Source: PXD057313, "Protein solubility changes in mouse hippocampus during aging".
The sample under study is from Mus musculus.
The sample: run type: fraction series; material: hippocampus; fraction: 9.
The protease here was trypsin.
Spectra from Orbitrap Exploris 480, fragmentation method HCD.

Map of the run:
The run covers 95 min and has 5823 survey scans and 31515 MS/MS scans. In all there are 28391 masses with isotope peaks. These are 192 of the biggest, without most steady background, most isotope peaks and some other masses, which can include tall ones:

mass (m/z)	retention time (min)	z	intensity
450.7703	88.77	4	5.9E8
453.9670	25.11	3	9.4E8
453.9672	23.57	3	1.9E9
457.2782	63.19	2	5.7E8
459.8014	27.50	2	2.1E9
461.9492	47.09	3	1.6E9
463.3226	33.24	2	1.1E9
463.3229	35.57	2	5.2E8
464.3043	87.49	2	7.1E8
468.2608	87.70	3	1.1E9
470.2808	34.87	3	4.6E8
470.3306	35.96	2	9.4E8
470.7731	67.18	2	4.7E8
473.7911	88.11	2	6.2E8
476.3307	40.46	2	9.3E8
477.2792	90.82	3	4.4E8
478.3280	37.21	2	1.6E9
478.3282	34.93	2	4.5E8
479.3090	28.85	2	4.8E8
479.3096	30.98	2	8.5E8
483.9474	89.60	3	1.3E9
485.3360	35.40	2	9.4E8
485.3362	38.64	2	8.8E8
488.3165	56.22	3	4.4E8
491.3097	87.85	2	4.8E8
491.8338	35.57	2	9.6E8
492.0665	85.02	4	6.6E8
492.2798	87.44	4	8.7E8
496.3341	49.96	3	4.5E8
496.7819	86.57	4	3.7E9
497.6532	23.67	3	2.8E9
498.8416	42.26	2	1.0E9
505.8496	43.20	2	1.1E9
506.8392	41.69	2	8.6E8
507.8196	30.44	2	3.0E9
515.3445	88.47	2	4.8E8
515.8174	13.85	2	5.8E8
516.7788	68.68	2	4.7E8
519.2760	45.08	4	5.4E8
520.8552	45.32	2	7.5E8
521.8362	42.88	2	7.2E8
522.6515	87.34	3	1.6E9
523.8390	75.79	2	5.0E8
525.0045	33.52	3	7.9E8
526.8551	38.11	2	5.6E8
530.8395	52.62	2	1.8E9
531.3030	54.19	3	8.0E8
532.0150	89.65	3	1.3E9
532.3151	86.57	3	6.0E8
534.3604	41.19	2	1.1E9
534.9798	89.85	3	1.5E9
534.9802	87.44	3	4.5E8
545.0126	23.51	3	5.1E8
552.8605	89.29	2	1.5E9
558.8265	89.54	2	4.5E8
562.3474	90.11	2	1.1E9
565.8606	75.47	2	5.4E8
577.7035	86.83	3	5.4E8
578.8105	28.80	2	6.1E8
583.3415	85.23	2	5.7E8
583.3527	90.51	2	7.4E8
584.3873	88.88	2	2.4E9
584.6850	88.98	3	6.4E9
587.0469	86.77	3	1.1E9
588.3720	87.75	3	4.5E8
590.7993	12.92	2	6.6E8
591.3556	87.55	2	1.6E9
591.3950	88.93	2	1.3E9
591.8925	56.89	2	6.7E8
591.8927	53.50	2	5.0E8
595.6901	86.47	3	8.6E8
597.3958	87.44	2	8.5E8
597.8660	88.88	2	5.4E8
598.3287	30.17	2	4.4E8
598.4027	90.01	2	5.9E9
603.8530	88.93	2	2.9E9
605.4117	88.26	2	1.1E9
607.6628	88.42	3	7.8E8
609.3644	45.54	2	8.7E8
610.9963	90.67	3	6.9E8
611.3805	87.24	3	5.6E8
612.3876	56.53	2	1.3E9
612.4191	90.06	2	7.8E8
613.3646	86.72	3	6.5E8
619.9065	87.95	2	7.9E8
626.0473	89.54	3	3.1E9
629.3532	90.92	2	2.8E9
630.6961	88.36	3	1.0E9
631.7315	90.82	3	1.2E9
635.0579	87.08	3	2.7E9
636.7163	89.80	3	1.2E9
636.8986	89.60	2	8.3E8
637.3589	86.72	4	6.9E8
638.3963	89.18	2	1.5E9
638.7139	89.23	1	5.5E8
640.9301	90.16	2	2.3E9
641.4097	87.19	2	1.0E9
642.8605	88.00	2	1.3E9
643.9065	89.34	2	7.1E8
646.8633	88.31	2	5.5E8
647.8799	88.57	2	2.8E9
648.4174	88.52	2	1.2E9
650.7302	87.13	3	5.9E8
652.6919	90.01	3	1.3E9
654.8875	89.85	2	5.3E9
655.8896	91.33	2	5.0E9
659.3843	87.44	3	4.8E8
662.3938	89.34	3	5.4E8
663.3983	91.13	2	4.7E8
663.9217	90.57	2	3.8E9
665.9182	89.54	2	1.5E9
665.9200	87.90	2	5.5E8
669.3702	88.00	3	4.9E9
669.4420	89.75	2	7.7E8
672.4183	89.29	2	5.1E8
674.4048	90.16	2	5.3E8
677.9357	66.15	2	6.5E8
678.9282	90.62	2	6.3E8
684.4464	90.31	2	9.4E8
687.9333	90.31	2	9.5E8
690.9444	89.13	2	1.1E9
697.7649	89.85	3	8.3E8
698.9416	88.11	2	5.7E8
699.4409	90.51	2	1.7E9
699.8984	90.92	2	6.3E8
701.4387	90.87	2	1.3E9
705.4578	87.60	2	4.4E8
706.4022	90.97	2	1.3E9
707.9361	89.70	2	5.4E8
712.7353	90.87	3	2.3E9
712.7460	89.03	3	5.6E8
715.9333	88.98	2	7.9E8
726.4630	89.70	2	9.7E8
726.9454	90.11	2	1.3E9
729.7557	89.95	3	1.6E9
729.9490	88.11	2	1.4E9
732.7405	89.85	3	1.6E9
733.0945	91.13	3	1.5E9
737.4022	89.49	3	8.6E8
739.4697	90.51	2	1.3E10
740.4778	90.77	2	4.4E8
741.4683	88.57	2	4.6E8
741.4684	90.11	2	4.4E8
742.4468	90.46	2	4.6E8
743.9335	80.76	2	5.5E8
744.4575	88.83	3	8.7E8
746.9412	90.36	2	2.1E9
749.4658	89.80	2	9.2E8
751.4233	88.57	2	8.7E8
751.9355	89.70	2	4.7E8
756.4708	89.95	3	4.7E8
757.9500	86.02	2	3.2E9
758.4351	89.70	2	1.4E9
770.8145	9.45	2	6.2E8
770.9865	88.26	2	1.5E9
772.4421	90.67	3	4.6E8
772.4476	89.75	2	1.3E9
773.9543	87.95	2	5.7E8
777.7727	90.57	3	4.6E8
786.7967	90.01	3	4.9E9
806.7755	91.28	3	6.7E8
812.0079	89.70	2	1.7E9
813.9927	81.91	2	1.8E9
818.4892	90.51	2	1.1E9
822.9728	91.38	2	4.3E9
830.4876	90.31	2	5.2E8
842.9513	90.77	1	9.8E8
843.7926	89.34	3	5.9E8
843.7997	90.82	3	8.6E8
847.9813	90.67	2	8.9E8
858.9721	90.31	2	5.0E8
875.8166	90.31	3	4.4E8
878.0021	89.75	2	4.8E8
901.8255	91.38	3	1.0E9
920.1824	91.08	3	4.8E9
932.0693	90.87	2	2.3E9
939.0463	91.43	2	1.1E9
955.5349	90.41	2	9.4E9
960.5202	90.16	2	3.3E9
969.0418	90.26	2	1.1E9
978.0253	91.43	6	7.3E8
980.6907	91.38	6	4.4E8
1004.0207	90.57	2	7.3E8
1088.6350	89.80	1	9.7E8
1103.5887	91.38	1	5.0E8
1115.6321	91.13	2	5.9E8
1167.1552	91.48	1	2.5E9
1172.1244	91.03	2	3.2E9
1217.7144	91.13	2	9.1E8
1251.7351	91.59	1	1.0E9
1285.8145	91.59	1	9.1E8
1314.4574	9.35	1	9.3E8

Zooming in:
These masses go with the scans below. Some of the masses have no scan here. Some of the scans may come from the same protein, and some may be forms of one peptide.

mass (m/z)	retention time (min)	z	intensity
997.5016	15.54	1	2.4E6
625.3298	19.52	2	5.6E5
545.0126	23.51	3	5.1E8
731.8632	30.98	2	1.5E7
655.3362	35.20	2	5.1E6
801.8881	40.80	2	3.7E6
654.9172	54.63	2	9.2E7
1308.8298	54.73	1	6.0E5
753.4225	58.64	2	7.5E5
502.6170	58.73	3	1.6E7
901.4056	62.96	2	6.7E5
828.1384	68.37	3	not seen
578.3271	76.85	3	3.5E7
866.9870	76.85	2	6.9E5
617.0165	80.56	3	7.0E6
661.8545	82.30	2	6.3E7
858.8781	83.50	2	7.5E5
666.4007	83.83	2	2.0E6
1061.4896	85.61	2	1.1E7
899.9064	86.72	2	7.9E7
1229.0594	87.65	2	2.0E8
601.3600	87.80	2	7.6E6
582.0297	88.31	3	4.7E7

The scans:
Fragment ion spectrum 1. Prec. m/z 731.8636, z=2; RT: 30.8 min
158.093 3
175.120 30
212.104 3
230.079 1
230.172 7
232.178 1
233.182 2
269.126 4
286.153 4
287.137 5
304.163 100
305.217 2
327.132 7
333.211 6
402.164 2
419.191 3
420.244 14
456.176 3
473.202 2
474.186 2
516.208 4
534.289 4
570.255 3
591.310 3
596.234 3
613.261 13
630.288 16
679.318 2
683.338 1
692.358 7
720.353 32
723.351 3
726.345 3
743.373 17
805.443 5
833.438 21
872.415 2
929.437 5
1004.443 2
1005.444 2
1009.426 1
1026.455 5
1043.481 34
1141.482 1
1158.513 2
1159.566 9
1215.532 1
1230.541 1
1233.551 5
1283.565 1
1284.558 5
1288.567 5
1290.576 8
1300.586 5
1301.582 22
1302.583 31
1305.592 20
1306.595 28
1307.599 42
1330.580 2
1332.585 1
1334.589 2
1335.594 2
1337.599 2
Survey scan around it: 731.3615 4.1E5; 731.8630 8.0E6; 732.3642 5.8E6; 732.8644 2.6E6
Fragment assignments: y1 +R = 175.120, y2 +E = 304.163, y3 +D = 419.191, y5 +PN = 630.288, y6 +L = 743.373, y7 +E = 872.415, y8 +G = 929.437, y9 +N = 1043.481, b1 +[+304.2071]-D = 420.244, b2 +N = 534.289, b3 +G = 591.310, b4 +E = 720.353, b5 +L = 833.438, b8 +PND = 1159.566, y1-NH3 = 158.093, y2-H2O = 286.153, y2-NH3 = 287.137, y3-NH3 = 402.164, y4-NH3 = 516.208, y5-NH3 = 613.261, y6-NH3 = 726.345, y9-NH3 = 1026.455, a4 = 692.358, a5 = 805.443, parent-NH3(2+) = 723.351, int. PN = 212.104, int. ND = 230.079, int. PND = 327.132, int. PNDE = 456.176, intact tag = 305.217
Interpretation: [+304.2071]-DNGELPNDER
Conf.: 99%
Protein: Neuronal cell adhesion molecule (Nrcam, Q810U4)

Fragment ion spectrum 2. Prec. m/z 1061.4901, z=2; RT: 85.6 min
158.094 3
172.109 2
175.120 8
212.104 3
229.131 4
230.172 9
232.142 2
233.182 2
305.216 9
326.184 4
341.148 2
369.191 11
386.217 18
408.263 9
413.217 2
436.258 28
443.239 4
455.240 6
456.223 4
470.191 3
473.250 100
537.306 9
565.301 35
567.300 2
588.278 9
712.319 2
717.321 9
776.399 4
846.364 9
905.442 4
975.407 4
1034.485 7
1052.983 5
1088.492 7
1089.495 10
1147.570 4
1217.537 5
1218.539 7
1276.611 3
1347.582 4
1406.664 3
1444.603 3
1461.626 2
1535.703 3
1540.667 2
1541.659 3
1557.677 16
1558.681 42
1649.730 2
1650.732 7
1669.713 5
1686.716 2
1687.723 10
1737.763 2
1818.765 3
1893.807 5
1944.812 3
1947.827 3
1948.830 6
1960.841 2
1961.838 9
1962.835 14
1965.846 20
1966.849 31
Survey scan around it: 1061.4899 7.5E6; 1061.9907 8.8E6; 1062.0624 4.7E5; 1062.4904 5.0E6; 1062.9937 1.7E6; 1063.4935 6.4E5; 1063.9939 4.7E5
Fragment assignments: y1 +R = 175.120, y2 +G = 232.142, y4 +PG = 386.217, y5 +S = 473.250, y6 +D = 588.278, y7 +E = 717.321, y8 +E = 846.364, y9 +E = 975.407, y10 +L = 1088.492, y11 +E = 1217.537, y14 +PNE = 1557.677, y15 +E = 1686.716, b1 +[+304.2071]-M = 436.258, b2 +E = 565.301, b4 +PN = 776.399, b5 +E = 905.442, b6 +E = 1034.485, b7 +L = 1147.570, b8 +E = 1276.611, b11 +EED = 1649.730, y1-NH3 = 158.094, y4-NH3 = 369.191, y5-H2O = 455.240, y5-NH3 = 456.223, a1 = 408.263, a2 = 537.306, parent-NH3(2+) = 1052.983, int. PN = 212.104, int. EPN = 341.148, int. EPNE = 470.191, int. PNEELE = 712.319, intact tag = 305.216, y11 isotope = 1218.539
Interpretation: [+304.2071]-MEPNEELEEEDSPGGR
Conf.: 99%
Protein: UPF0696 protein C11orf68 homolog (Bles03, Q8VD62)

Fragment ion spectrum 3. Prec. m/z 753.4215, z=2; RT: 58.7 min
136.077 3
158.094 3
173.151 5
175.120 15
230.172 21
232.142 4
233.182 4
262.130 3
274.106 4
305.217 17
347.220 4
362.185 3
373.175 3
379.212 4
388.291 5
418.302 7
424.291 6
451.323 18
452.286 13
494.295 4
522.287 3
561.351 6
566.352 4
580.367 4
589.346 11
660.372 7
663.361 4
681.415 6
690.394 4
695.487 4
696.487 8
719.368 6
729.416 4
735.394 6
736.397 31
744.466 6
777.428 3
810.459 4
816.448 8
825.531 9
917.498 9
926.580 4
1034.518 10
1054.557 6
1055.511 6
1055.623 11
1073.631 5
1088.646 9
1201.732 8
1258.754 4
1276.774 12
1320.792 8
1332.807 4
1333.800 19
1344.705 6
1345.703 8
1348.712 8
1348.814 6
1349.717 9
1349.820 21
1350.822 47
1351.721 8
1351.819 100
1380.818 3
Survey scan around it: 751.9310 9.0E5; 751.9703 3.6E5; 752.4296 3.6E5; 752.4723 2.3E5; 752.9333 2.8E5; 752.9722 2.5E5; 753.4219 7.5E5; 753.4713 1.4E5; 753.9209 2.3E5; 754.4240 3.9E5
Fragment assignments: y1 +K[+304.2071] = 451.323, y2 +D = 566.352, y3 +Y = 729.416, y4 +S = 816.448, y5 +T = 917.498, y6 +H = 1054.557, b1 +[+304.2071]-F = 452.286, b2 +H = 589.346, b3 +T = 690.394, b4 +S = 777.428, b6 +YD = 1055.511, a1 = 424.291, a2 = 561.351, immonium Y = 136.077, intact tag = 305.217
Interpretation: [+304.2071]-FHTSYDK[+304.2071]
Conf.: 99%
Protein: Phosphatidylinositol 5-phosphate 4-kinase type-2 alpha (Pip4k2a, O70172)

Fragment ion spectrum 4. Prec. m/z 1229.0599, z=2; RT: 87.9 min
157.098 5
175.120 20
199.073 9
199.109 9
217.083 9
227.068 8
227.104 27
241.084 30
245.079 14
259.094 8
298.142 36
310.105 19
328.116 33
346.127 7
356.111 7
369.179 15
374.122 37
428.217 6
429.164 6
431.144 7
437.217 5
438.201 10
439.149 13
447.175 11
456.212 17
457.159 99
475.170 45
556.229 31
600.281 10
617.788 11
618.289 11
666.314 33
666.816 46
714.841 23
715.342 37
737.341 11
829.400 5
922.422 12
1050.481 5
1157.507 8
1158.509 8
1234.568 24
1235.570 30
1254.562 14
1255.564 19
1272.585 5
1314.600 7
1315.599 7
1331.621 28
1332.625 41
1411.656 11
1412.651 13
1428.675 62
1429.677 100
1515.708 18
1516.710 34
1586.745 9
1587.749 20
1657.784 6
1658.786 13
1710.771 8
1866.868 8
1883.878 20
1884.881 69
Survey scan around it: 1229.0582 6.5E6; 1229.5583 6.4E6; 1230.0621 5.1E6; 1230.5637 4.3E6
Fragment assignments: y1 +R = 175.120, y3 +FD = 437.217, y4 +Y = 600.281, y5 +H = 737.341, y7 +GQ = 922.422, y8 +Q = 1050.481, y10 +PS = 1234.568, y11 +P = 1331.621, y11(2+) = 666.314, y12 +P = 1428.675, y12(2+) = 714.841, y13 +S = 1515.708, y14 +A = 1586.745, y15 +A = 1657.784, y15(2+) = 829.400, y17 +PE = 1883.878, b2 +[+42.0106]-SE = 259.094, b3 +D = 374.122, b4 +T = 475.170, y11-NH3 = 1314.600, y12-NH3 = 1411.656, y17-NH3 = 1866.868, b2-H2O = 241.084, b3-H2O = 356.111, b4-H2O = 457.159, b5-H2O = 556.229, a3 = 346.127, a4 = 447.175, int. DT-H2O = 199.073, int. PE-CO = 199.109, int. DT = 217.083, int. ED-H2O = 227.068, int. PE = 227.104, int. ED = 245.079, int. PEA = 298.142, int. PEAA = 369.179, int. PEAAS = 456.212, y11(2+) isotope = 666.816, y12(2+) isotope = 715.342, y10 isotope = 1235.570, y11-NH3 isotope = 1315.599, y11 isotope = 1332.625, y12-NH3 isotope = 1412.651, y12 isotope = 1429.677
Interpretation: [+42.0106]-SEDTVPEAASPPPSQGQHYFDR
Conf.: 99%
Protein: Beta-adducin (Add2, Q9QYB8)

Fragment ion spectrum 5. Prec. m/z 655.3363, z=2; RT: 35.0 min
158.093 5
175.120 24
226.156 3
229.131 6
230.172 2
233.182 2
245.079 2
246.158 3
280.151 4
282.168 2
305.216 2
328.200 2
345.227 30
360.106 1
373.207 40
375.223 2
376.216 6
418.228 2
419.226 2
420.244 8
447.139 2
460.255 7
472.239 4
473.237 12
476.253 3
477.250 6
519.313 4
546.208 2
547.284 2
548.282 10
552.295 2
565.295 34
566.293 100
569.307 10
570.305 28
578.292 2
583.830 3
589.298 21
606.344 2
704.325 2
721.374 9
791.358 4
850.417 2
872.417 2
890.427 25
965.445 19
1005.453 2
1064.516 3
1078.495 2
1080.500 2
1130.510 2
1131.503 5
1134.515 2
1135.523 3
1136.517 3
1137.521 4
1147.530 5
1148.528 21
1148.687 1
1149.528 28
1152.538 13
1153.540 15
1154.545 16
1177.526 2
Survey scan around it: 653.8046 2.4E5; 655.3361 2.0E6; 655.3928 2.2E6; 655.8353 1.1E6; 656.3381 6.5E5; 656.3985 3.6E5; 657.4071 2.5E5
Fragment assignments: y1 +R = 175.120, y2 +A = 246.158, y3 +V = 345.227, y4 +D = 460.255, y5 +E = 589.298, y6 +D = 704.325, y7 +S = 791.358, y8 +V = 890.427, b1 +[+304.2071]-D = 420.244, b2 +V = 519.313, b3 +S = 606.344, b4 +D = 721.374, b5 +E = 850.417, b6 +D = 965.445, b7 +V = 1064.516, y1-NH3 = 158.093, y2-NH3 = 229.131, y3-NH3 = 328.200, y8-H2O = 872.417, int. DED = 360.106, int. SDED = 447.139, intact tag = 305.216
Interpretation: [+304.2071]-DVSDEDVAR
Conf.: 99%
Protein: Vacuolar protein sorting-associated protein 16 homolog (Vps16, G3X8X7)

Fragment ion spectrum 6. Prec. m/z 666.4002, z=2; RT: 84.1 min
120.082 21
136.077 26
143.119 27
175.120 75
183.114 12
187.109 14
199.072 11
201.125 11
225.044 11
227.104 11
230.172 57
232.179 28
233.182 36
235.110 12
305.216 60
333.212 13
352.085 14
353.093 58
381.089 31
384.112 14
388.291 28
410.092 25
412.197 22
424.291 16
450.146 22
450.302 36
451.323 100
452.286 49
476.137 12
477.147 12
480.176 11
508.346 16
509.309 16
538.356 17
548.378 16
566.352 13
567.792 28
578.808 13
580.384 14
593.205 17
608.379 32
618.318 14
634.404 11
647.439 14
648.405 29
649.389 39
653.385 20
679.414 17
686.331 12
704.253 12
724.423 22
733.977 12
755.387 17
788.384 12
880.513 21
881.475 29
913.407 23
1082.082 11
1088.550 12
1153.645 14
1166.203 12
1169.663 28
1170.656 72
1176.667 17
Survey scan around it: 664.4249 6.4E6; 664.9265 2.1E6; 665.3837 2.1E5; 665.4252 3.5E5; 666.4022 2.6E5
Fragment assignments: y1 +K[+304.2071] = 451.323, y2 +D = 566.352, y3 +S = 653.385, y4 +A = 724.423, y6 +GV = 880.513, b1 +[+304.2071]-F = 452.286, b2 +G = 509.309, b3 +V = 608.379, b4 +A = 679.414, b6 +SD = 881.475, a1 = 424.291, a3 = 580.384, immonium F = 120.082, intact tag = 305.216
Interpretation: [+304.2071]-FGVASDK[+304.2071]
Conf.: 99%
Protein: Pericentriolar material 1 protein (Pcm1, Q9R0L6)

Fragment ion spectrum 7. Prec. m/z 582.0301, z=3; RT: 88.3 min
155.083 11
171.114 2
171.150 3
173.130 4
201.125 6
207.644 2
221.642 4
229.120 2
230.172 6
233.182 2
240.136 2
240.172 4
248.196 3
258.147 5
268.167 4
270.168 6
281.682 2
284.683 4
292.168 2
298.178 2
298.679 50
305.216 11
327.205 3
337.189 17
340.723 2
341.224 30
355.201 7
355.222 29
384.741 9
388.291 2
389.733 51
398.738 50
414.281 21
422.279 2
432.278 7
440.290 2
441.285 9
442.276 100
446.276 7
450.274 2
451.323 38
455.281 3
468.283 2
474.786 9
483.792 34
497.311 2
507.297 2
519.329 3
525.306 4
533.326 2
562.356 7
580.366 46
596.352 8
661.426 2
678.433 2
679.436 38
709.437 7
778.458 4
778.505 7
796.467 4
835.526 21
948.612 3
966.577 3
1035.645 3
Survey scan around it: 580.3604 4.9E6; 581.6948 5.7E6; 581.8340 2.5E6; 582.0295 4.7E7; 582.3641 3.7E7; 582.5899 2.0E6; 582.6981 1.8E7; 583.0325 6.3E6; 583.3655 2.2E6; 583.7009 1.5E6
Fragment assignments: y1 +K[+304.2071] = 451.323, y2 +E = 580.366, y3 +V = 679.436, y4 +V = 778.505, y5 +G = 835.526, y6 +I = 948.612, y7 +S = 1035.645, b1 +[+304.2071]-H = 442.276, b1(2+) = 221.642, b2(2+) +P = 270.168, b3 +G = 596.352, b3(2+) = 298.679, b4 +L = 709.437, b4(2+) = 355.222, b5 +S = 796.467, b5(2+) = 398.738, b6(2+) +I = 455.281, b7 +G = 966.577, b7(2+) = 483.792, b8(2+) +V = 533.326, y2-H2O = 562.356, y2-H2O(2+) = 281.682, y3-H2O = 661.426, b5-H2O = 778.458, b5-H2O(2+) = 389.733, b6-H2O(2+) = 446.276, b7-H2O(2+) = 474.786, a1 = 414.281, int. PG = 155.083, int. GL = 171.114, int. LS-CO = 173.130, int. LS = 201.125, int. VE = 229.120, int. GLS-H2O = 240.136, int. GLS = 258.147, int. PGL = 268.167, int. PGLS = 355.201, int. PGLSI = 468.283, int. PGLSIG = 525.306, intact tag = 305.216
Interpretation: [+304.2071]-HPGLSIGVVEK[+304.2071]
Conf.: 99%
Protein: L-2-hydroxyglutarate dehydrogenase, mitochondrial (L2hgdh, Q91YP0)

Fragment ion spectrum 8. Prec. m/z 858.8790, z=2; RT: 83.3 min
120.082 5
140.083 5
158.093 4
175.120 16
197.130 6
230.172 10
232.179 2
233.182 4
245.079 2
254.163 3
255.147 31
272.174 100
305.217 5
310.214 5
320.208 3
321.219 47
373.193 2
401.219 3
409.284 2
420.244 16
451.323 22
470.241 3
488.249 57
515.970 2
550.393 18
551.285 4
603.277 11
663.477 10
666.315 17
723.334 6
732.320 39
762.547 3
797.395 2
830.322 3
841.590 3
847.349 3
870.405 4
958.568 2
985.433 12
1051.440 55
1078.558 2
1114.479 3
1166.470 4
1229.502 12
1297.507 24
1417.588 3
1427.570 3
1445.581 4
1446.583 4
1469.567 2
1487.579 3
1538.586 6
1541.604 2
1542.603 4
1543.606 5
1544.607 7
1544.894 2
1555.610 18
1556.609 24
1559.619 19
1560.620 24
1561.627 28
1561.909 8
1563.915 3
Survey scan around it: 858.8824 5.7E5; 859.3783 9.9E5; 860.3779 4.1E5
Fragment assignments: y1 +R = 175.120, y2 +P = 272.174, y3 +E = 401.219, y4 +S = 488.249, y5 +D = 603.277, y6 +E = 732.320, y7 +D = 847.349, y9 +GF = 1051.440, y10 +D = 1166.470, y11 +M = 1297.507, b1 +[+304.2071]-D = 420.244, b2 +M = 551.285, b3 +D = 666.315, b4 +G = 723.334, b5 +F = 870.405, b6 +D = 985.433, b7 +E = 1114.479, b8 +D = 1229.502, b10 +SE = 1445.581, y1-NH3 = 158.093, y2-H2O = 254.163, y2-NH3 = 255.147, y4-H2O = 470.241, y7-NH3 = 830.322, b10-H2O = 1427.570, a10 = 1417.588, int. DE = 245.079, immonium F = 120.082, intact tag = 305.217, b10 isotope = 1446.583
Interpretation: [+304.2071]-DMDGFDEDSEPR
Conf.: 99%
Protein: 45 kDa calcium-binding protein (Sdf4, Q61112)

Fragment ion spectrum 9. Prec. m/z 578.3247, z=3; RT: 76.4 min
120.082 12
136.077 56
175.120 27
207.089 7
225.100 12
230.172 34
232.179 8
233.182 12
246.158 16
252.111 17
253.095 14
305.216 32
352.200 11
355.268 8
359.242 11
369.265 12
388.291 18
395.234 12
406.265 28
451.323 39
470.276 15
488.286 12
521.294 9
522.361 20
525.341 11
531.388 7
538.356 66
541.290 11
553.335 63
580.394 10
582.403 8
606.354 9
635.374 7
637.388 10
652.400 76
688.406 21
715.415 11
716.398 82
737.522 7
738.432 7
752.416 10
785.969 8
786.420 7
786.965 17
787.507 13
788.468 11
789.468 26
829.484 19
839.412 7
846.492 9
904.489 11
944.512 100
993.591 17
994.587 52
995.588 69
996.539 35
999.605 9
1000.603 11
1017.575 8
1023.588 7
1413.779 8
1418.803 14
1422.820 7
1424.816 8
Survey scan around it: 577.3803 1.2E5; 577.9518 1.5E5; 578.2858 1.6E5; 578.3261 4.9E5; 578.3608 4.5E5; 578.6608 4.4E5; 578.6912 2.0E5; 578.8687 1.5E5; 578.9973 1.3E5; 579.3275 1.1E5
Fragment assignments: y1 +K[+304.2071] = 451.323, y2 +S = 538.356, y3 +N = 652.400, y4 +H = 789.468, y4(2+) = 395.234, y5 +D = 904.489, y6 +I = 1017.575, b1 +[+304.2071]-T = 406.265, b2 +F = 553.335, b3 +Y = 716.398, b4 +I = 829.484, b5 +D = 944.512, b6(2+) +H = 541.290, y3-NH3 = 635.374, a2 = 525.341, a3 = 688.406, int. DH-CO = 225.100, int. HN = 252.111, int. DH = 253.095, immonium F = 120.082, immonium Y = 136.077, intact tag = 305.216
Interpretation: [+304.2071]-TFYIDHNSK[+304.2071]
Conf.: 99%
Protein: E3 ubiquitin-protein ligase NEDD4-like (Nedd4l, Q8CFI0)

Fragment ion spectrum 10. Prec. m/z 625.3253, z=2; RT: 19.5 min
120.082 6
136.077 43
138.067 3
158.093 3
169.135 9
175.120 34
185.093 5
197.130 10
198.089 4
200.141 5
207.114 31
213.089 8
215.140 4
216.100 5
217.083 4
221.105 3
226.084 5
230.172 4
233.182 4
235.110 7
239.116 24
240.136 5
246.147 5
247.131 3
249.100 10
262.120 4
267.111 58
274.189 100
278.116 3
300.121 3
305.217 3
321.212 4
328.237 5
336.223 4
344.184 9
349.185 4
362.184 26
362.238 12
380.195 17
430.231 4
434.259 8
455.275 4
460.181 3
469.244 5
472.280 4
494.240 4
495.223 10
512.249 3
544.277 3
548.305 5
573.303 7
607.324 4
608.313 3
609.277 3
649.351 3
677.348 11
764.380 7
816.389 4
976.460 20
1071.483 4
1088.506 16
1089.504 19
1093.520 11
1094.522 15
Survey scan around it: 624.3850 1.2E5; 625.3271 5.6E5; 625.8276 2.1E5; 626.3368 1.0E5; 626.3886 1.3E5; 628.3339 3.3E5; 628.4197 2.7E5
Fragment assignments: y1 +R = 175.120, y2 +V = 274.189, y5 +SPD = 573.303, y7 +NE = 816.389, b1 +[+304.2071]-E = 434.259, b2 +N = 548.305, b3 +E = 677.348, b4 +S = 764.380, b6 +PD = 976.460, y1-NH3 = 158.093, y4-NH3 = 469.244, a3 = 649.351, int. SPD = 300.121, intact tag = 305.217
Interpretation: [+304.2071]-ENESPDVR
Conf.: 98%
Protein: THO complex subunit 1 (Thoc1, Q8R3N6)

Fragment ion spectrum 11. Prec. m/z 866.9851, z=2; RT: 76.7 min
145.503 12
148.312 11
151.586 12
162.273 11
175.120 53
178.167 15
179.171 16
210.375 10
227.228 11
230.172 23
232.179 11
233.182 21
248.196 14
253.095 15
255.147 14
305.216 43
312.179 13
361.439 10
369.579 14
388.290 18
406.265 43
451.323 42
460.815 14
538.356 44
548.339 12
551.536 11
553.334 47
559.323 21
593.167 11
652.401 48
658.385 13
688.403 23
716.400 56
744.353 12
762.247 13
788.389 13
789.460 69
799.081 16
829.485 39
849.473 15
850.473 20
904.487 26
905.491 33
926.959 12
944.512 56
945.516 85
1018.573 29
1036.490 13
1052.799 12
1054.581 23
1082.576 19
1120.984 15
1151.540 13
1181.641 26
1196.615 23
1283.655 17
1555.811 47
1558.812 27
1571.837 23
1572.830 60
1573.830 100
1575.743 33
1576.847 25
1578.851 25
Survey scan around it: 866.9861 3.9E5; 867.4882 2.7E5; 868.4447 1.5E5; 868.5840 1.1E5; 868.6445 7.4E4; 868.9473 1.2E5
The same neutral mass as scan 9, at another charge and at about the same time. Shared peaks include scan 9's b3, b4, b5, y1, y2, y3, y4 and y5.
Fragment assignments: y1 +K[+304.2071] = 451.323, y2 +S = 538.356, y3 +N = 652.401, y4 +H = 789.460, y5 +D = 904.487, b1 +[+304.2071]-T = 406.265, b2 +F = 553.334, b3 +Y = 716.400, b4 +I = 829.485, b5 +D = 944.512, a3 = 688.403, intact tag = 305.216
Interpretation: [+304.2071]-TFYIDHNSK[+304.2071]
Conf.: 99%
Protein: E3 ubiquitin-protein ligase NEDD4-like (Nedd4l, Q8CFI0)

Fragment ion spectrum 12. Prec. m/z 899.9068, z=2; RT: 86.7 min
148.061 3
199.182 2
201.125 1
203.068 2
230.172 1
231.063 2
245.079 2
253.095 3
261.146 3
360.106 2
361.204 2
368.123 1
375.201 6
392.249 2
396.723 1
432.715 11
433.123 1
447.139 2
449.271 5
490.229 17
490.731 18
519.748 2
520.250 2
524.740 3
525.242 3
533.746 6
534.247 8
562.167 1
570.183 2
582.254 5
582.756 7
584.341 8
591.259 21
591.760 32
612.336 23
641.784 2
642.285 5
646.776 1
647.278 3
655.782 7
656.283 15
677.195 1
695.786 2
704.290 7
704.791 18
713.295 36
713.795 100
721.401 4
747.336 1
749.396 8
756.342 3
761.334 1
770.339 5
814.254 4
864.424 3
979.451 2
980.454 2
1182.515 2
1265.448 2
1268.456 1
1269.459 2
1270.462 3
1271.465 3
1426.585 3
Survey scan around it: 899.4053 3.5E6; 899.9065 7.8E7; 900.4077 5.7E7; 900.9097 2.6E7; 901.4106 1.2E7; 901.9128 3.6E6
Fragment assignments: y1 +E = 148.061, y2 +L = 261.146, y12(2+) = 704.290, b1 +[+304.2071]-S = 392.249, b2 +G = 449.271, b3 +Y = 612.336, b4 +H = 749.396, b5 +D = 864.424, b6 +D = 979.451, b6(2+) = 490.229, b7(2+) +S = 533.746, b8(2+) +D = 591.259, b9(2+) +E = 655.782, b10(2+) +D = 713.295, b7-H2O(2+) = 524.740, b8-H2O(2+) = 582.254, b9-H2O(2+) = 646.776, a3 = 584.341, a4 = 721.401, int. DED = 360.106, int. HDD = 368.123, int. DDSD = 433.123, int. DSDE = 447.139, b6(2+) isotope = 490.731, b7-H2O(2+) isotope = 525.242, b7(2+) isotope = 534.247, b8-H2O(2+) isotope = 582.756, b6 isotope = 980.454
Interpretation: [+304.2071]-SGYHDDSDEDLLE
Conf.: 99%
Protein: Sortilin (Sort1, Q6PHU5)

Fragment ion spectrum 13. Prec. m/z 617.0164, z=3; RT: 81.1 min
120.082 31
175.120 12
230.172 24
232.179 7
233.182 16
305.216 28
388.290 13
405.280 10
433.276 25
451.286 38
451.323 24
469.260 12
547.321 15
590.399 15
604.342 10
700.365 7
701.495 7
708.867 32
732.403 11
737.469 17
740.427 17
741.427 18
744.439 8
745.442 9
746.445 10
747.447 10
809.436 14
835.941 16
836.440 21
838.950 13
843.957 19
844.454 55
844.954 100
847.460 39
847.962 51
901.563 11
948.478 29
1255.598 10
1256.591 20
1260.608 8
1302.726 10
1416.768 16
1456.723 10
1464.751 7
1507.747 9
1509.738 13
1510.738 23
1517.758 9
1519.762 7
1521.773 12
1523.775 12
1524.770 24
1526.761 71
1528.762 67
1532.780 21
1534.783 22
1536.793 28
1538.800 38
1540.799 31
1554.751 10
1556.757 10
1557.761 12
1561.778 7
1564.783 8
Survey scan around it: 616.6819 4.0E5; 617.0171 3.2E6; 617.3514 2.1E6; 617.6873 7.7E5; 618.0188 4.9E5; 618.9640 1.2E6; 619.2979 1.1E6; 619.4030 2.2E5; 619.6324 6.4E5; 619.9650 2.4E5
Fragment assignments: y1 +K[+304.2071] = 451.323, y4 +FFR = 901.563, y4(2+) = 451.286, y8 = 1302.726, y9 +N = 1416.768, b1 +[+304.2071]-Q = 433.276, b2 +N = 547.321, b3 +G = 604.342, b4 +Q = 732.403, b6 +TD = 948.478, y2-NH3 = 590.399, y3-NH3 = 737.469, a1 = 405.280, immonium F = 120.082, intact tag = 305.216
Interpretation: [+304.2071]-QNGQTDFFRK[+304.2071]
Conf.: 99%
Protein: Tenascin-R (Tnr, Q8BYI9)

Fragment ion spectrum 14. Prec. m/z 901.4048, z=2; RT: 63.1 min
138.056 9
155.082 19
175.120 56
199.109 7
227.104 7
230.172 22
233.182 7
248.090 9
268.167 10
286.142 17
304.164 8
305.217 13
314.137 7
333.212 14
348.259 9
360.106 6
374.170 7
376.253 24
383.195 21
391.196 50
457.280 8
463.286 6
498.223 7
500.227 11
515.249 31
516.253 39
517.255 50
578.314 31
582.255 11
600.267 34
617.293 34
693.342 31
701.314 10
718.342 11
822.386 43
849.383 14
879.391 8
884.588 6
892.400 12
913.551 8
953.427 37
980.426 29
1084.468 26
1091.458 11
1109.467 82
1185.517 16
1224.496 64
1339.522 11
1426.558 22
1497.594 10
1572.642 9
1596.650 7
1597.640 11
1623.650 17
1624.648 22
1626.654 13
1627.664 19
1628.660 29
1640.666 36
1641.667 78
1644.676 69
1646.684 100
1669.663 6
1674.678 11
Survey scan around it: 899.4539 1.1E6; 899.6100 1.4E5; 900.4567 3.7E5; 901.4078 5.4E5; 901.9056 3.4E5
Fragment assignments: y1 +R = 175.120, y2 +E = 304.164, y3 +S = 391.196, y5 +PE = 617.293, y6 +T = 718.342, y7 +M = 849.383, y8 +M = 980.426, y9 +E = 1109.467, y10 +D = 1224.496, y11 +D = 1339.522, y12 +S = 1426.558, b1 +[+304.2071]-A = 376.253, b2 +S = 463.286, b3 +D = 578.314, b4 +D = 693.342, b5 +E = 822.386, b6 +M = 953.427, b7 +M = 1084.468, b8 +T = 1185.517, y3-NH3 = 374.170, y5-NH3 = 600.267, y6-NH3 = 701.314, y9-H2O = 1091.458, a1 = 348.259, parent-H2O(2+) = 892.400, int. TP = 199.109, int. PE = 227.104, int. PES = 314.137, int. DDE = 360.106, intact tag = 305.217
Interpretation: [+304.2071]-ASDDEMMTPESER
Conf.: 99%
Protein: Zinc finger and BTB domain-containing protein 18 (Zbtb18, Q9WUK6)

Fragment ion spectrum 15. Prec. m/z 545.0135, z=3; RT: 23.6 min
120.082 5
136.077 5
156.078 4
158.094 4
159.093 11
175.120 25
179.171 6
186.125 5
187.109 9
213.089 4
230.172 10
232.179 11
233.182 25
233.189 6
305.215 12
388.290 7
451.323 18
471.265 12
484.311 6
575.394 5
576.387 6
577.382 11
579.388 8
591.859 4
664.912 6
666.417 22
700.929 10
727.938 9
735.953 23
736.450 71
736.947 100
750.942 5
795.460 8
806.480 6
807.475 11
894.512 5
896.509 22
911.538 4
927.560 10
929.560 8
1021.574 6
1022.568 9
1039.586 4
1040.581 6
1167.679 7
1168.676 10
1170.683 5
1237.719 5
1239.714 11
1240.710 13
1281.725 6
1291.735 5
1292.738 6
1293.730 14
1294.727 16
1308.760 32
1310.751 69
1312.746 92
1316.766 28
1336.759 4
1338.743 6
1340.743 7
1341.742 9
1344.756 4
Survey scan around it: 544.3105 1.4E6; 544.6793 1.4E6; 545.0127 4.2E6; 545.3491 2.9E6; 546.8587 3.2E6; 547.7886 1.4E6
Fragment assignments: y1 +K[+304.2071] = 451.323, y4 +GSA = 666.417, y6 +ET = 896.509, b3(2+) +[+304.2071]-K[+304.2071]ET = 484.311, b6(2+) +GSA = 591.859, intact tag = 305.215
Interpretation: [+304.2071]-K[+304.2071]ETGSAK[+304.2071]
Conf.: 80%
Competing matches: anything else (20%)
Protein: DNA mismatch repair protein Msh6 (Msh6, P54276), if the peptide is right

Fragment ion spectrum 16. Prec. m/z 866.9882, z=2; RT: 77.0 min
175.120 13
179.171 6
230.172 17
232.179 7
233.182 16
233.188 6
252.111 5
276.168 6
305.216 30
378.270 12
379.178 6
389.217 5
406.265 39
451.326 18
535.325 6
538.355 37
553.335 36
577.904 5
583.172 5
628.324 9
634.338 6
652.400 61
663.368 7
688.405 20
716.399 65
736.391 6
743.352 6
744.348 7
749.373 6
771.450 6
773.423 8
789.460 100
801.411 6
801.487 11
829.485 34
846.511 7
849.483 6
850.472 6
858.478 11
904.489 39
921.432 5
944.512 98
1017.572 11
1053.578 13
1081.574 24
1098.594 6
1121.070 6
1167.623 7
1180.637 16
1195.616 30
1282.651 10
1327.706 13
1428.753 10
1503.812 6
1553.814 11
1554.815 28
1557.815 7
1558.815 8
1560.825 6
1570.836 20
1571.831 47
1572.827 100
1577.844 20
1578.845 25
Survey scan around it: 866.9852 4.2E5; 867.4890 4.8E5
Same precursor as scan 11 and at about the same time. Shared peaks include that scan's b3, b4, b5, y1, y2, y3, y4 and y5.
Fragment assignments: y1 +K[+304.2071] = 451.326, y2 +S = 538.355, y3 +N = 652.400, y4 +H = 789.460, y5 +D = 904.489, y6 +I = 1017.572, y7 +Y = 1180.637, y8 +F = 1327.706, b1 +[+304.2071]-T = 406.265, b2 +F = 553.335, b3 +Y = 716.399, b4 +I = 829.485, b5 +D = 944.512, b6 +H = 1081.574, b7 +N = 1195.616, b8 +S = 1282.651, y4-H2O = 771.450, b2-H2O = 535.325, a1 = 378.270, a3 = 688.405, a4 = 801.487, a6 = 1053.578, a7 = 1167.623, parent-NH3(2+) = 858.478, int. HN = 252.111, intact tag = 305.216
Interpretation: [+304.2071]-TFYIDHNSK[+304.2071]
Conf.: 99%
Protein: E3 ubiquitin-protein ligase NEDD4-like (Nedd4l, Q8CFI0)

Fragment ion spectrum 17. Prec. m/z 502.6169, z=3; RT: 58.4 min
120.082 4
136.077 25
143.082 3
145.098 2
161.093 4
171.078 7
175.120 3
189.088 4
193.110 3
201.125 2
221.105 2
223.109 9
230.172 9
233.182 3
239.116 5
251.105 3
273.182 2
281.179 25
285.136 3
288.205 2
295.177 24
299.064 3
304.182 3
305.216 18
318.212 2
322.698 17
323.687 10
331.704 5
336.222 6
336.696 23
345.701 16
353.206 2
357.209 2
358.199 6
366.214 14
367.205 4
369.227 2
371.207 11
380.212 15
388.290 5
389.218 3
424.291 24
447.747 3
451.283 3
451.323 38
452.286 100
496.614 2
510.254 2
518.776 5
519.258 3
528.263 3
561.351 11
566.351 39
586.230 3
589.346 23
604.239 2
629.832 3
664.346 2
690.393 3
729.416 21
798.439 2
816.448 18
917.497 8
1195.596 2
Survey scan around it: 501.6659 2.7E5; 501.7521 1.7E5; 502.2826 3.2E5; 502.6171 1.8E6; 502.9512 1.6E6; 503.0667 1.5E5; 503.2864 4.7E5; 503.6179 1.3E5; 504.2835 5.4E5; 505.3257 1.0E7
Same neutral mass as scan 3, in a different charge state and at about the same time. Shared peaks include scan 3's b1, b2, b3, y1, y2, y3, y4 and y5.
Fragment assignments: y1 +K[+304.2071] = 451.323, y2 +D = 566.351, y3 +Y = 729.416, y4 +S = 816.448, y5 +T = 917.497, b1 +[+304.2071]-F = 452.286, b2 +H = 589.346, b2(2+) = 295.177, b3 +T = 690.393, b3(2+) = 345.701, b4(2+) +S = 389.218, b6(2+) +YD = 528.263, y4-H2O = 798.439, y6-H2O(2+) = 518.776, b3-H2O(2+) = 336.696, b4-H2O(2+) = 380.212, b6-H2O(2+) = 519.258, a1 = 424.291, a2 = 561.351, parent-H2O(3+) = 496.614, int. TS-CO = 161.093, int. TS-H2O = 171.078, int. TS = 189.088, int. HT-H2O = 221.105, int. SY-CO = 223.109, int. HT = 239.116, int. SY = 251.105, immonium F = 120.082, immonium Y = 136.077, intact tag = 305.216
Interpretation: [+304.2071]-FHTSYDK[+304.2071]
Conf.: 99%
Protein: Phosphatidylinositol 5-phosphate 4-kinase type-2 alpha (Pip4k2a, O70172)

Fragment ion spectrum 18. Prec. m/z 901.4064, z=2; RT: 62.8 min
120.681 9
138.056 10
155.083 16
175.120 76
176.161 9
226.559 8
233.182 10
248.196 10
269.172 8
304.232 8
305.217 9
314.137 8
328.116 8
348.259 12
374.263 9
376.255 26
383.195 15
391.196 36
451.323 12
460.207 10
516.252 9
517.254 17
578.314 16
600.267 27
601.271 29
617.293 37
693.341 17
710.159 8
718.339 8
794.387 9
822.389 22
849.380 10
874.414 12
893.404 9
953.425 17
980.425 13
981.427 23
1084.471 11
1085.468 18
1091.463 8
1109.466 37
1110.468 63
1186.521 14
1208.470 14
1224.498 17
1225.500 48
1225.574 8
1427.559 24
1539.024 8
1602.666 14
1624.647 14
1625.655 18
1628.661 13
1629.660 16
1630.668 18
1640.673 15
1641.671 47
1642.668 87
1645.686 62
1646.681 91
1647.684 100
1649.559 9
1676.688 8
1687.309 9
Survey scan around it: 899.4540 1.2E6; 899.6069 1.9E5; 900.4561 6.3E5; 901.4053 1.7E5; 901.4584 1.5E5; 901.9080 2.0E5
The same precursor as scan 14 and at about the same time. Recurring here: that scan's y1, y3, y5, y6, y7, y8, y9 and y10.
Fragment assignments: y1 +R = 175.120, y3 +SE = 391.196, y5 +PE = 617.293, y6 +T = 718.339, y7 +M = 849.380, y8 +M = 980.425, y9 +E = 1109.466, y10 +D = 1224.498, b1 +[+304.2071]-A = 376.255, b3 +SD = 578.314, b4 +D = 693.341, b5 +E = 822.389, b6 +M = 953.425, b7 +M = 1084.471, y5-NH3 = 600.267, y9-H2O = 1091.463, a1 = 348.259, a5 = 794.387, int. PES = 314.137, intact tag = 305.217
Interpretation: [+304.2071]-ASDDEMMTPESER
Conf.: 99%
Protein: Zinc finger and BTB domain-containing protein 18 (Zbtb18, Q9WUK6)

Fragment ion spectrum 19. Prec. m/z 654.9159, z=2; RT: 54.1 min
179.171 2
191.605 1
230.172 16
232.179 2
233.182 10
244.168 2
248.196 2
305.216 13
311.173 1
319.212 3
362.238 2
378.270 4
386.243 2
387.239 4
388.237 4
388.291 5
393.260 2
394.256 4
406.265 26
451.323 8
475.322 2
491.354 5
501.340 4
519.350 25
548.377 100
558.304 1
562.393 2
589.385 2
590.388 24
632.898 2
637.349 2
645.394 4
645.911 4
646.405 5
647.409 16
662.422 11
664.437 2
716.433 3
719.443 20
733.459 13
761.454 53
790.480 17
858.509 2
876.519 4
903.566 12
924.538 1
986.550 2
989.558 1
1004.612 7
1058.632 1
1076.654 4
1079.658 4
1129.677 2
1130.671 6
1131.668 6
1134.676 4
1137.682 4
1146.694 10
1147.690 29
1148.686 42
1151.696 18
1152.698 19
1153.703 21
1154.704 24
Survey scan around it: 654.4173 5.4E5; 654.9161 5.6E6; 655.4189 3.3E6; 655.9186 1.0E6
Fragment assignments: y1 +K[+304.2071] = 451.323, y2 +P = 548.377, y3 +N = 662.422, y4 +G = 719.443, y5 +A = 790.480, y6 +L = 903.566, b1 +[+304.2071]-T = 406.265, b2 +L = 519.350, b3 +A = 590.388, b4 +G = 647.409, b5 +N = 761.454, b6 +P = 858.509, y3-NH3 = 645.394, b2-H2O = 501.340, a1 = 378.270, a2 = 491.354, a3 = 562.393, a5 = 733.459, parent-H2O(2+) = 645.911, parent-NH3(2+) = 646.405, intact tag = 305.216
Interpretation: [+304.2071]-TLAGNPK[+304.2071]
Conf.: 99%
Protein: SH3 domain-binding glutamic acid-rich-like protein 3 (Sh3bgrl3, Q91VW3)

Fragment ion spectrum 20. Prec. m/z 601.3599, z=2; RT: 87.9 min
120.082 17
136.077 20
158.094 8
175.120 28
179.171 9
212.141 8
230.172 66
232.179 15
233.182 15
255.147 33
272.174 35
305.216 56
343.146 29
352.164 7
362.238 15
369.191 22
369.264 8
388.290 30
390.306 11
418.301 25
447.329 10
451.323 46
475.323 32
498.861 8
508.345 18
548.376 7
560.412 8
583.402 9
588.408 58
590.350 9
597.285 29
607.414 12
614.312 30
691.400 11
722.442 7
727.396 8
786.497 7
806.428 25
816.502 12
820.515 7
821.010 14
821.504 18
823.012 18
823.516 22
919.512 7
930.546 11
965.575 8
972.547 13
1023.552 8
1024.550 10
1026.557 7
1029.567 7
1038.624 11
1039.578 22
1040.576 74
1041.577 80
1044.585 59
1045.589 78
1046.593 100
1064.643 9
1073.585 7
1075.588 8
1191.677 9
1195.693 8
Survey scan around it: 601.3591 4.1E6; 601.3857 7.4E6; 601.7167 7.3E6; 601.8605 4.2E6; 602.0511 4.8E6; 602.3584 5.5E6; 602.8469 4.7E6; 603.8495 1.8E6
Fragment assignments: y1 +R = 175.120, y2 +P = 272.174, y5 +PMN = 614.312, y6 +L = 727.396, b1 +[+304.2071]-G = 362.238, b2 +I = 475.323, b3 +L = 588.408, b5 +PM = 816.502, b6 +N = 930.546, y1-NH3 = 158.094, y2-NH3 = 255.147, y3-NH3 = 369.191, y5-NH3 = 597.285, a2 = 447.329, a3 = 560.412, int. PMN = 343.146, intact tag = 305.216
Interpretation: [+304.2071]-GILPMNPR
Conf.: 99%
Protein: CCR4-NOT transcription complex subunit 2 (Cnot2, Q8C5L3)

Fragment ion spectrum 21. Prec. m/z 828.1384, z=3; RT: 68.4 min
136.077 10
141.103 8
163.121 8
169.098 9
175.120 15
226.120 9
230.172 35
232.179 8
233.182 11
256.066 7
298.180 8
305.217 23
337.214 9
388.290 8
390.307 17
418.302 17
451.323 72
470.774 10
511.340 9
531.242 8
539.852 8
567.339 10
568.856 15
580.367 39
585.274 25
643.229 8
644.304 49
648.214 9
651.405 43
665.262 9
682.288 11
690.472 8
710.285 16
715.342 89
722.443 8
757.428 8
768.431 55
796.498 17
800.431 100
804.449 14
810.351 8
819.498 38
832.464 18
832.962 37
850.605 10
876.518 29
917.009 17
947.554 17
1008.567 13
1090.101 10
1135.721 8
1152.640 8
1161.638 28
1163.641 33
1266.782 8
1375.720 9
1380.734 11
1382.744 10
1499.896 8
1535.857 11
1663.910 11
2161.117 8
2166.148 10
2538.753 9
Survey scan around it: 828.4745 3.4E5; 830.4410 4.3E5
Fragment assignments: y1 +K[+304.2071] = 451.323, y2 +E = 580.367, y3 +A = 651.405, y4 +A = 722.443, y5 +P = 819.498, y6 +G = 876.518, y7 +A = 947.554, b1 +[+304.2071]-L = 418.302, b2 +K[+304.2071] = 850.605, b5(2+) +GGG = 511.340, b6(2+) +G = 539.852, b7 +G = 1135.721, b13 = 1535.857, b13(2+) = 768.431, b15 +AG = 1663.910, b15(2+) = 832.464, a1 = 390.307, int. AGP = 226.120, intact tag = 305.217
Interpretation: [+304.2071]-LK[+304.2071]GGGGGGGGGGDAGPAAEK[+304.2071]
Conf.: 99%
Protein: Alpha-1,2-mannosyltransferase ALG9 (Alg9, Q8VDI9)

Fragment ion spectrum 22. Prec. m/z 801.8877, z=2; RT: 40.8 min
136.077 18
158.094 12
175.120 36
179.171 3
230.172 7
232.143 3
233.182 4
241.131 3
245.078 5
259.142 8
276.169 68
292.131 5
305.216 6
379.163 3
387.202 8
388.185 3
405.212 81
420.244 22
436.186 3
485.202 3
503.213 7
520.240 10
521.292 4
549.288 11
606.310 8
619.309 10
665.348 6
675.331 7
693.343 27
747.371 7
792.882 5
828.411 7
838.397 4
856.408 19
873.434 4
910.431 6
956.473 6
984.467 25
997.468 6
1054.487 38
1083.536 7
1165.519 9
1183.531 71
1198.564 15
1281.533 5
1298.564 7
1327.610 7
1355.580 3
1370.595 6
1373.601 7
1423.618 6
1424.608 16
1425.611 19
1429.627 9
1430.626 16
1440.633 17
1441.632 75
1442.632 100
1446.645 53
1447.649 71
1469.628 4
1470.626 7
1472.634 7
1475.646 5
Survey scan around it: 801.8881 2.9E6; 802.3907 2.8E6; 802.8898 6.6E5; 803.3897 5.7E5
Fragment assignments: y1 +R = 175.120, y2 +T = 276.169, y3 +E = 405.212, y4 +D = 520.240, y5 +V = 619.309, y6 +Q = 747.371, y7 +Y = 910.431, y8 +S = 997.468, y9 +G = 1054.487, y10 +E = 1183.531, b1 +[+304.2071]-D = 420.244, b2 +E = 549.288, b3 +G = 606.310, b4 +S = 693.343, b5 +Y = 856.408, b6 +Q = 984.467, b7 +V = 1083.536, b8 +D = 1198.564, b9 +E = 1327.610, y1-NH3 = 158.094, y2-NH3 = 259.142, y3-H2O = 387.202, y3-NH3 = 388.185, y4-NH3 = 503.213, y10-H2O = 1165.519, b4-H2O = 675.331, b5-H2O = 838.397, a2 = 521.292, a4 = 665.348, a5 = 828.411, a6 = 956.473, parent-H2O(2+) = 792.882, int. DE = 245.078, int. YQ = 292.131, int. SYQ = 379.163, int. GSYQ = 436.186, immonium Y = 136.077, intact tag = 305.216
Interpretation: [+304.2071]-DEGSYQVDETR
Conf.: 99%
Protein: Neurexin-3 (Nrxn3, Q6P9K9)

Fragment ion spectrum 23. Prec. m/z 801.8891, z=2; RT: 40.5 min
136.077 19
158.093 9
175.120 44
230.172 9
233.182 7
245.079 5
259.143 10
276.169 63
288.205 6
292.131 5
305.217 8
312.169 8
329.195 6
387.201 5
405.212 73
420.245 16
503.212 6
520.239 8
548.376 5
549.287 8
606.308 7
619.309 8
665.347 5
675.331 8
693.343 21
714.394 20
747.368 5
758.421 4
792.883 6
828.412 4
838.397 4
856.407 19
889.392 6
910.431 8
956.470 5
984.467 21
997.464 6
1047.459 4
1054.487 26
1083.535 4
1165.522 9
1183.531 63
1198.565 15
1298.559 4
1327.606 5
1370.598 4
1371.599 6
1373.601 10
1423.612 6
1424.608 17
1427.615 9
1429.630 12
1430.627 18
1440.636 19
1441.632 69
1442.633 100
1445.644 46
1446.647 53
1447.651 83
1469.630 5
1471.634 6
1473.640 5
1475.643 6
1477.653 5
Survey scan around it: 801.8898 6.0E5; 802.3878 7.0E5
Same precursor as scan 22 and at about the same time. The peaks in common include that scan's y3, y4, y5, y6, y7, y8, y9 and y10.
Fragment assignments: y1 +R = 175.120, y2 +T = 276.169, y3 +E = 405.212, y4 +D = 520.239, y5 +V = 619.309, y6 +Q = 747.368, y7 +Y = 910.431, y8 +S = 997.464, y9 +G = 1054.487, y10 +E = 1183.531, b1 +[+304.2071]-D = 420.245, b2 +E = 549.287, b3 +G = 606.308, b4 +S = 693.343, b5 +Y = 856.407, b6 +Q = 984.467, b7 +V = 1083.535, b8 +D = 1198.565, b9 +E = 1327.606, y1-NH3 = 158.093, y2-NH3 = 259.143, y3-H2O = 387.201, y4-NH3 = 503.212, y10-H2O = 1165.522, b4-H2O = 675.331, b5-H2O = 838.397, a4 = 665.347, a5 = 828.412, a6 = 956.470, parent-H2O(2+) = 792.883, int. DE = 245.079, int. YQ = 292.131, immonium Y = 136.077, intact tag = 305.217
Interpretation: [+304.2071]-DEGSYQVDETR
Conf.: 99%
Protein: Neurexin-3 (Nrxn3, Q6P9K9)

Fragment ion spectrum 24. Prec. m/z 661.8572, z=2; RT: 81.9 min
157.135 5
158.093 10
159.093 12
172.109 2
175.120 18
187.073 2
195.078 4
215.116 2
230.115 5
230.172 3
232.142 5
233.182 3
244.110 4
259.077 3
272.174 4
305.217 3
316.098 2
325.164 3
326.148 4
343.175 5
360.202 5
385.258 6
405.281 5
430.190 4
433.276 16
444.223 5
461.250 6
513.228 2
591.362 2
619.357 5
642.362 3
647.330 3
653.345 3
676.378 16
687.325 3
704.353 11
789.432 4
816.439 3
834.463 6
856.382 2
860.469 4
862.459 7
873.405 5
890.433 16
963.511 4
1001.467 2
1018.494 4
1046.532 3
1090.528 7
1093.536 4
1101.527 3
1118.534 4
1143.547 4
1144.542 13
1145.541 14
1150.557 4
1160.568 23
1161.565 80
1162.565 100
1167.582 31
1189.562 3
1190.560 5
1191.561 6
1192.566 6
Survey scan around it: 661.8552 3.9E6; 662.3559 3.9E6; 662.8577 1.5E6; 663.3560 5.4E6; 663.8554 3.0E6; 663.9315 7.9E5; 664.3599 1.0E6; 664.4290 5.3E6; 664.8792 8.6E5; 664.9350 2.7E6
Fragment assignments: y1 +R = 175.120, y2 +G = 232.142, y3 +Q = 360.202, y4 +T = 461.250, y5 +W = 647.330, y6 +G = 704.353, y7 +W = 890.433, b1 +[+304.2071]-Q = 433.276, b2 +W = 619.357, b3 +G = 676.378, b4 +W = 862.459, b5 +T = 963.511, y1-NH3 = 158.093, y2-NH3 = 215.116, y3-NH3 = 343.175, y4-NH3 = 444.223, y6-NH3 = 687.325, y7-NH3 = 873.405, a1 = 405.281, a2 = 591.362, a4 = 834.463, parent-NH3(2+) = 653.345, int. WGW = 430.190, immonium W = 159.093, intact tag = 305.217
Interpretation: [+304.2071]-QWGWTQGR
Conf.: 99%
Protein: Large ribosomal subunit protein uL22 (Rpl17, Q9CPR4)

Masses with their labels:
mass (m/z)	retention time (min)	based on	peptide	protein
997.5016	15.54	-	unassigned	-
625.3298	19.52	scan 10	[+304.2071]-ENESPDVR	Thoc1
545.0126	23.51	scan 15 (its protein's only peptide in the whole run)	[+304.2071]-K[+304.2071]ETGSAK[+304.2071] (uncertain)	Msh6, if the peptide is right (rests on one peptide)
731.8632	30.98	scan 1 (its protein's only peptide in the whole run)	[+304.2071]-DNGELPNDER	Nrcam (rests on one peptide)
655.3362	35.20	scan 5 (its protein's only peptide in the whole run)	[+304.2071]-DVSDEDVAR	Vps16 (rests on one peptide)
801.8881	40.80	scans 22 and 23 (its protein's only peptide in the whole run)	[+304.2071]-DEGSYQVDETR	Nrxn3 (rests on one peptide)
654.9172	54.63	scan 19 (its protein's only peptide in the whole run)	[+304.2071]-TLAGNPK[+304.2071]	Sh3bgrl3 (rests on one peptide)
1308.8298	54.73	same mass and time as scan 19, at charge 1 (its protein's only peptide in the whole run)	[+304.2071]-TLAGNPK[+304.2071]	Sh3bgrl3 (rests on one peptide)
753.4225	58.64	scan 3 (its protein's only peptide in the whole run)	[+304.2071]-FHTSYDK[+304.2071]	Pip4k2a (rests on one peptide)
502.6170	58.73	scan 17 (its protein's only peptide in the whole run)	[+304.2071]-FHTSYDK[+304.2071]	Pip4k2a (rests on one peptide)
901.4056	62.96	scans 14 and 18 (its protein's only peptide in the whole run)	[+304.2071]-ASDDEMMTPESER	Zbtb18 (rests on one peptide)
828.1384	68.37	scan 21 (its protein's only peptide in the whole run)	[+304.2071]-LK[+304.2071]GGGGGGGGGGDAGPAAEK[+304.2071]	Alg9 (rests on one peptide)
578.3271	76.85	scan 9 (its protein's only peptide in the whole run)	[+304.2071]-TFYIDHNSK[+304.2071]	Nedd4l (rests on one peptide)
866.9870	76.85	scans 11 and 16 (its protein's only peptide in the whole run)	[+304.2071]-TFYIDHNSK[+304.2071]	Nedd4l (rests on one peptide)
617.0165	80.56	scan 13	[+304.2071]-QNGQTDFFRK[+304.2071]	Tnr
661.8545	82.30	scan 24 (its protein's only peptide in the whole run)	[+304.2071]-QWGWTQGR	Rpl17 (rests on one peptide)
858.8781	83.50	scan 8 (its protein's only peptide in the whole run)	[+304.2071]-DMDGFDEDSEPR	Sdf4 (rests on one peptide)
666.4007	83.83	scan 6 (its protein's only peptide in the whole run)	[+304.2071]-FGVASDK[+304.2071]	Pcm1 (rests on one peptide)
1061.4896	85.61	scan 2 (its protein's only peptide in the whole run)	[+304.2071]-MEPNEELEEEDSPGGR	Bles03 (rests on one peptide)
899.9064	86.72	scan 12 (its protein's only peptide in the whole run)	[+304.2071]-SGYHDDSDEDLLE	Sort1 (rests on one peptide)
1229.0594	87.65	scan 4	[+42.0106]-SEDTVPEAASPPPSQGQHYFDR	Add2
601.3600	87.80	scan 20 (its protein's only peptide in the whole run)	[+304.2071]-GILPMNPR	Cnot2 (rests on one peptide)
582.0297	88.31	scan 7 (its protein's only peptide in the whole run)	[+304.2071]-HPGLSIGVVEK[+304.2071]	L2hgdh (rests on one peptide)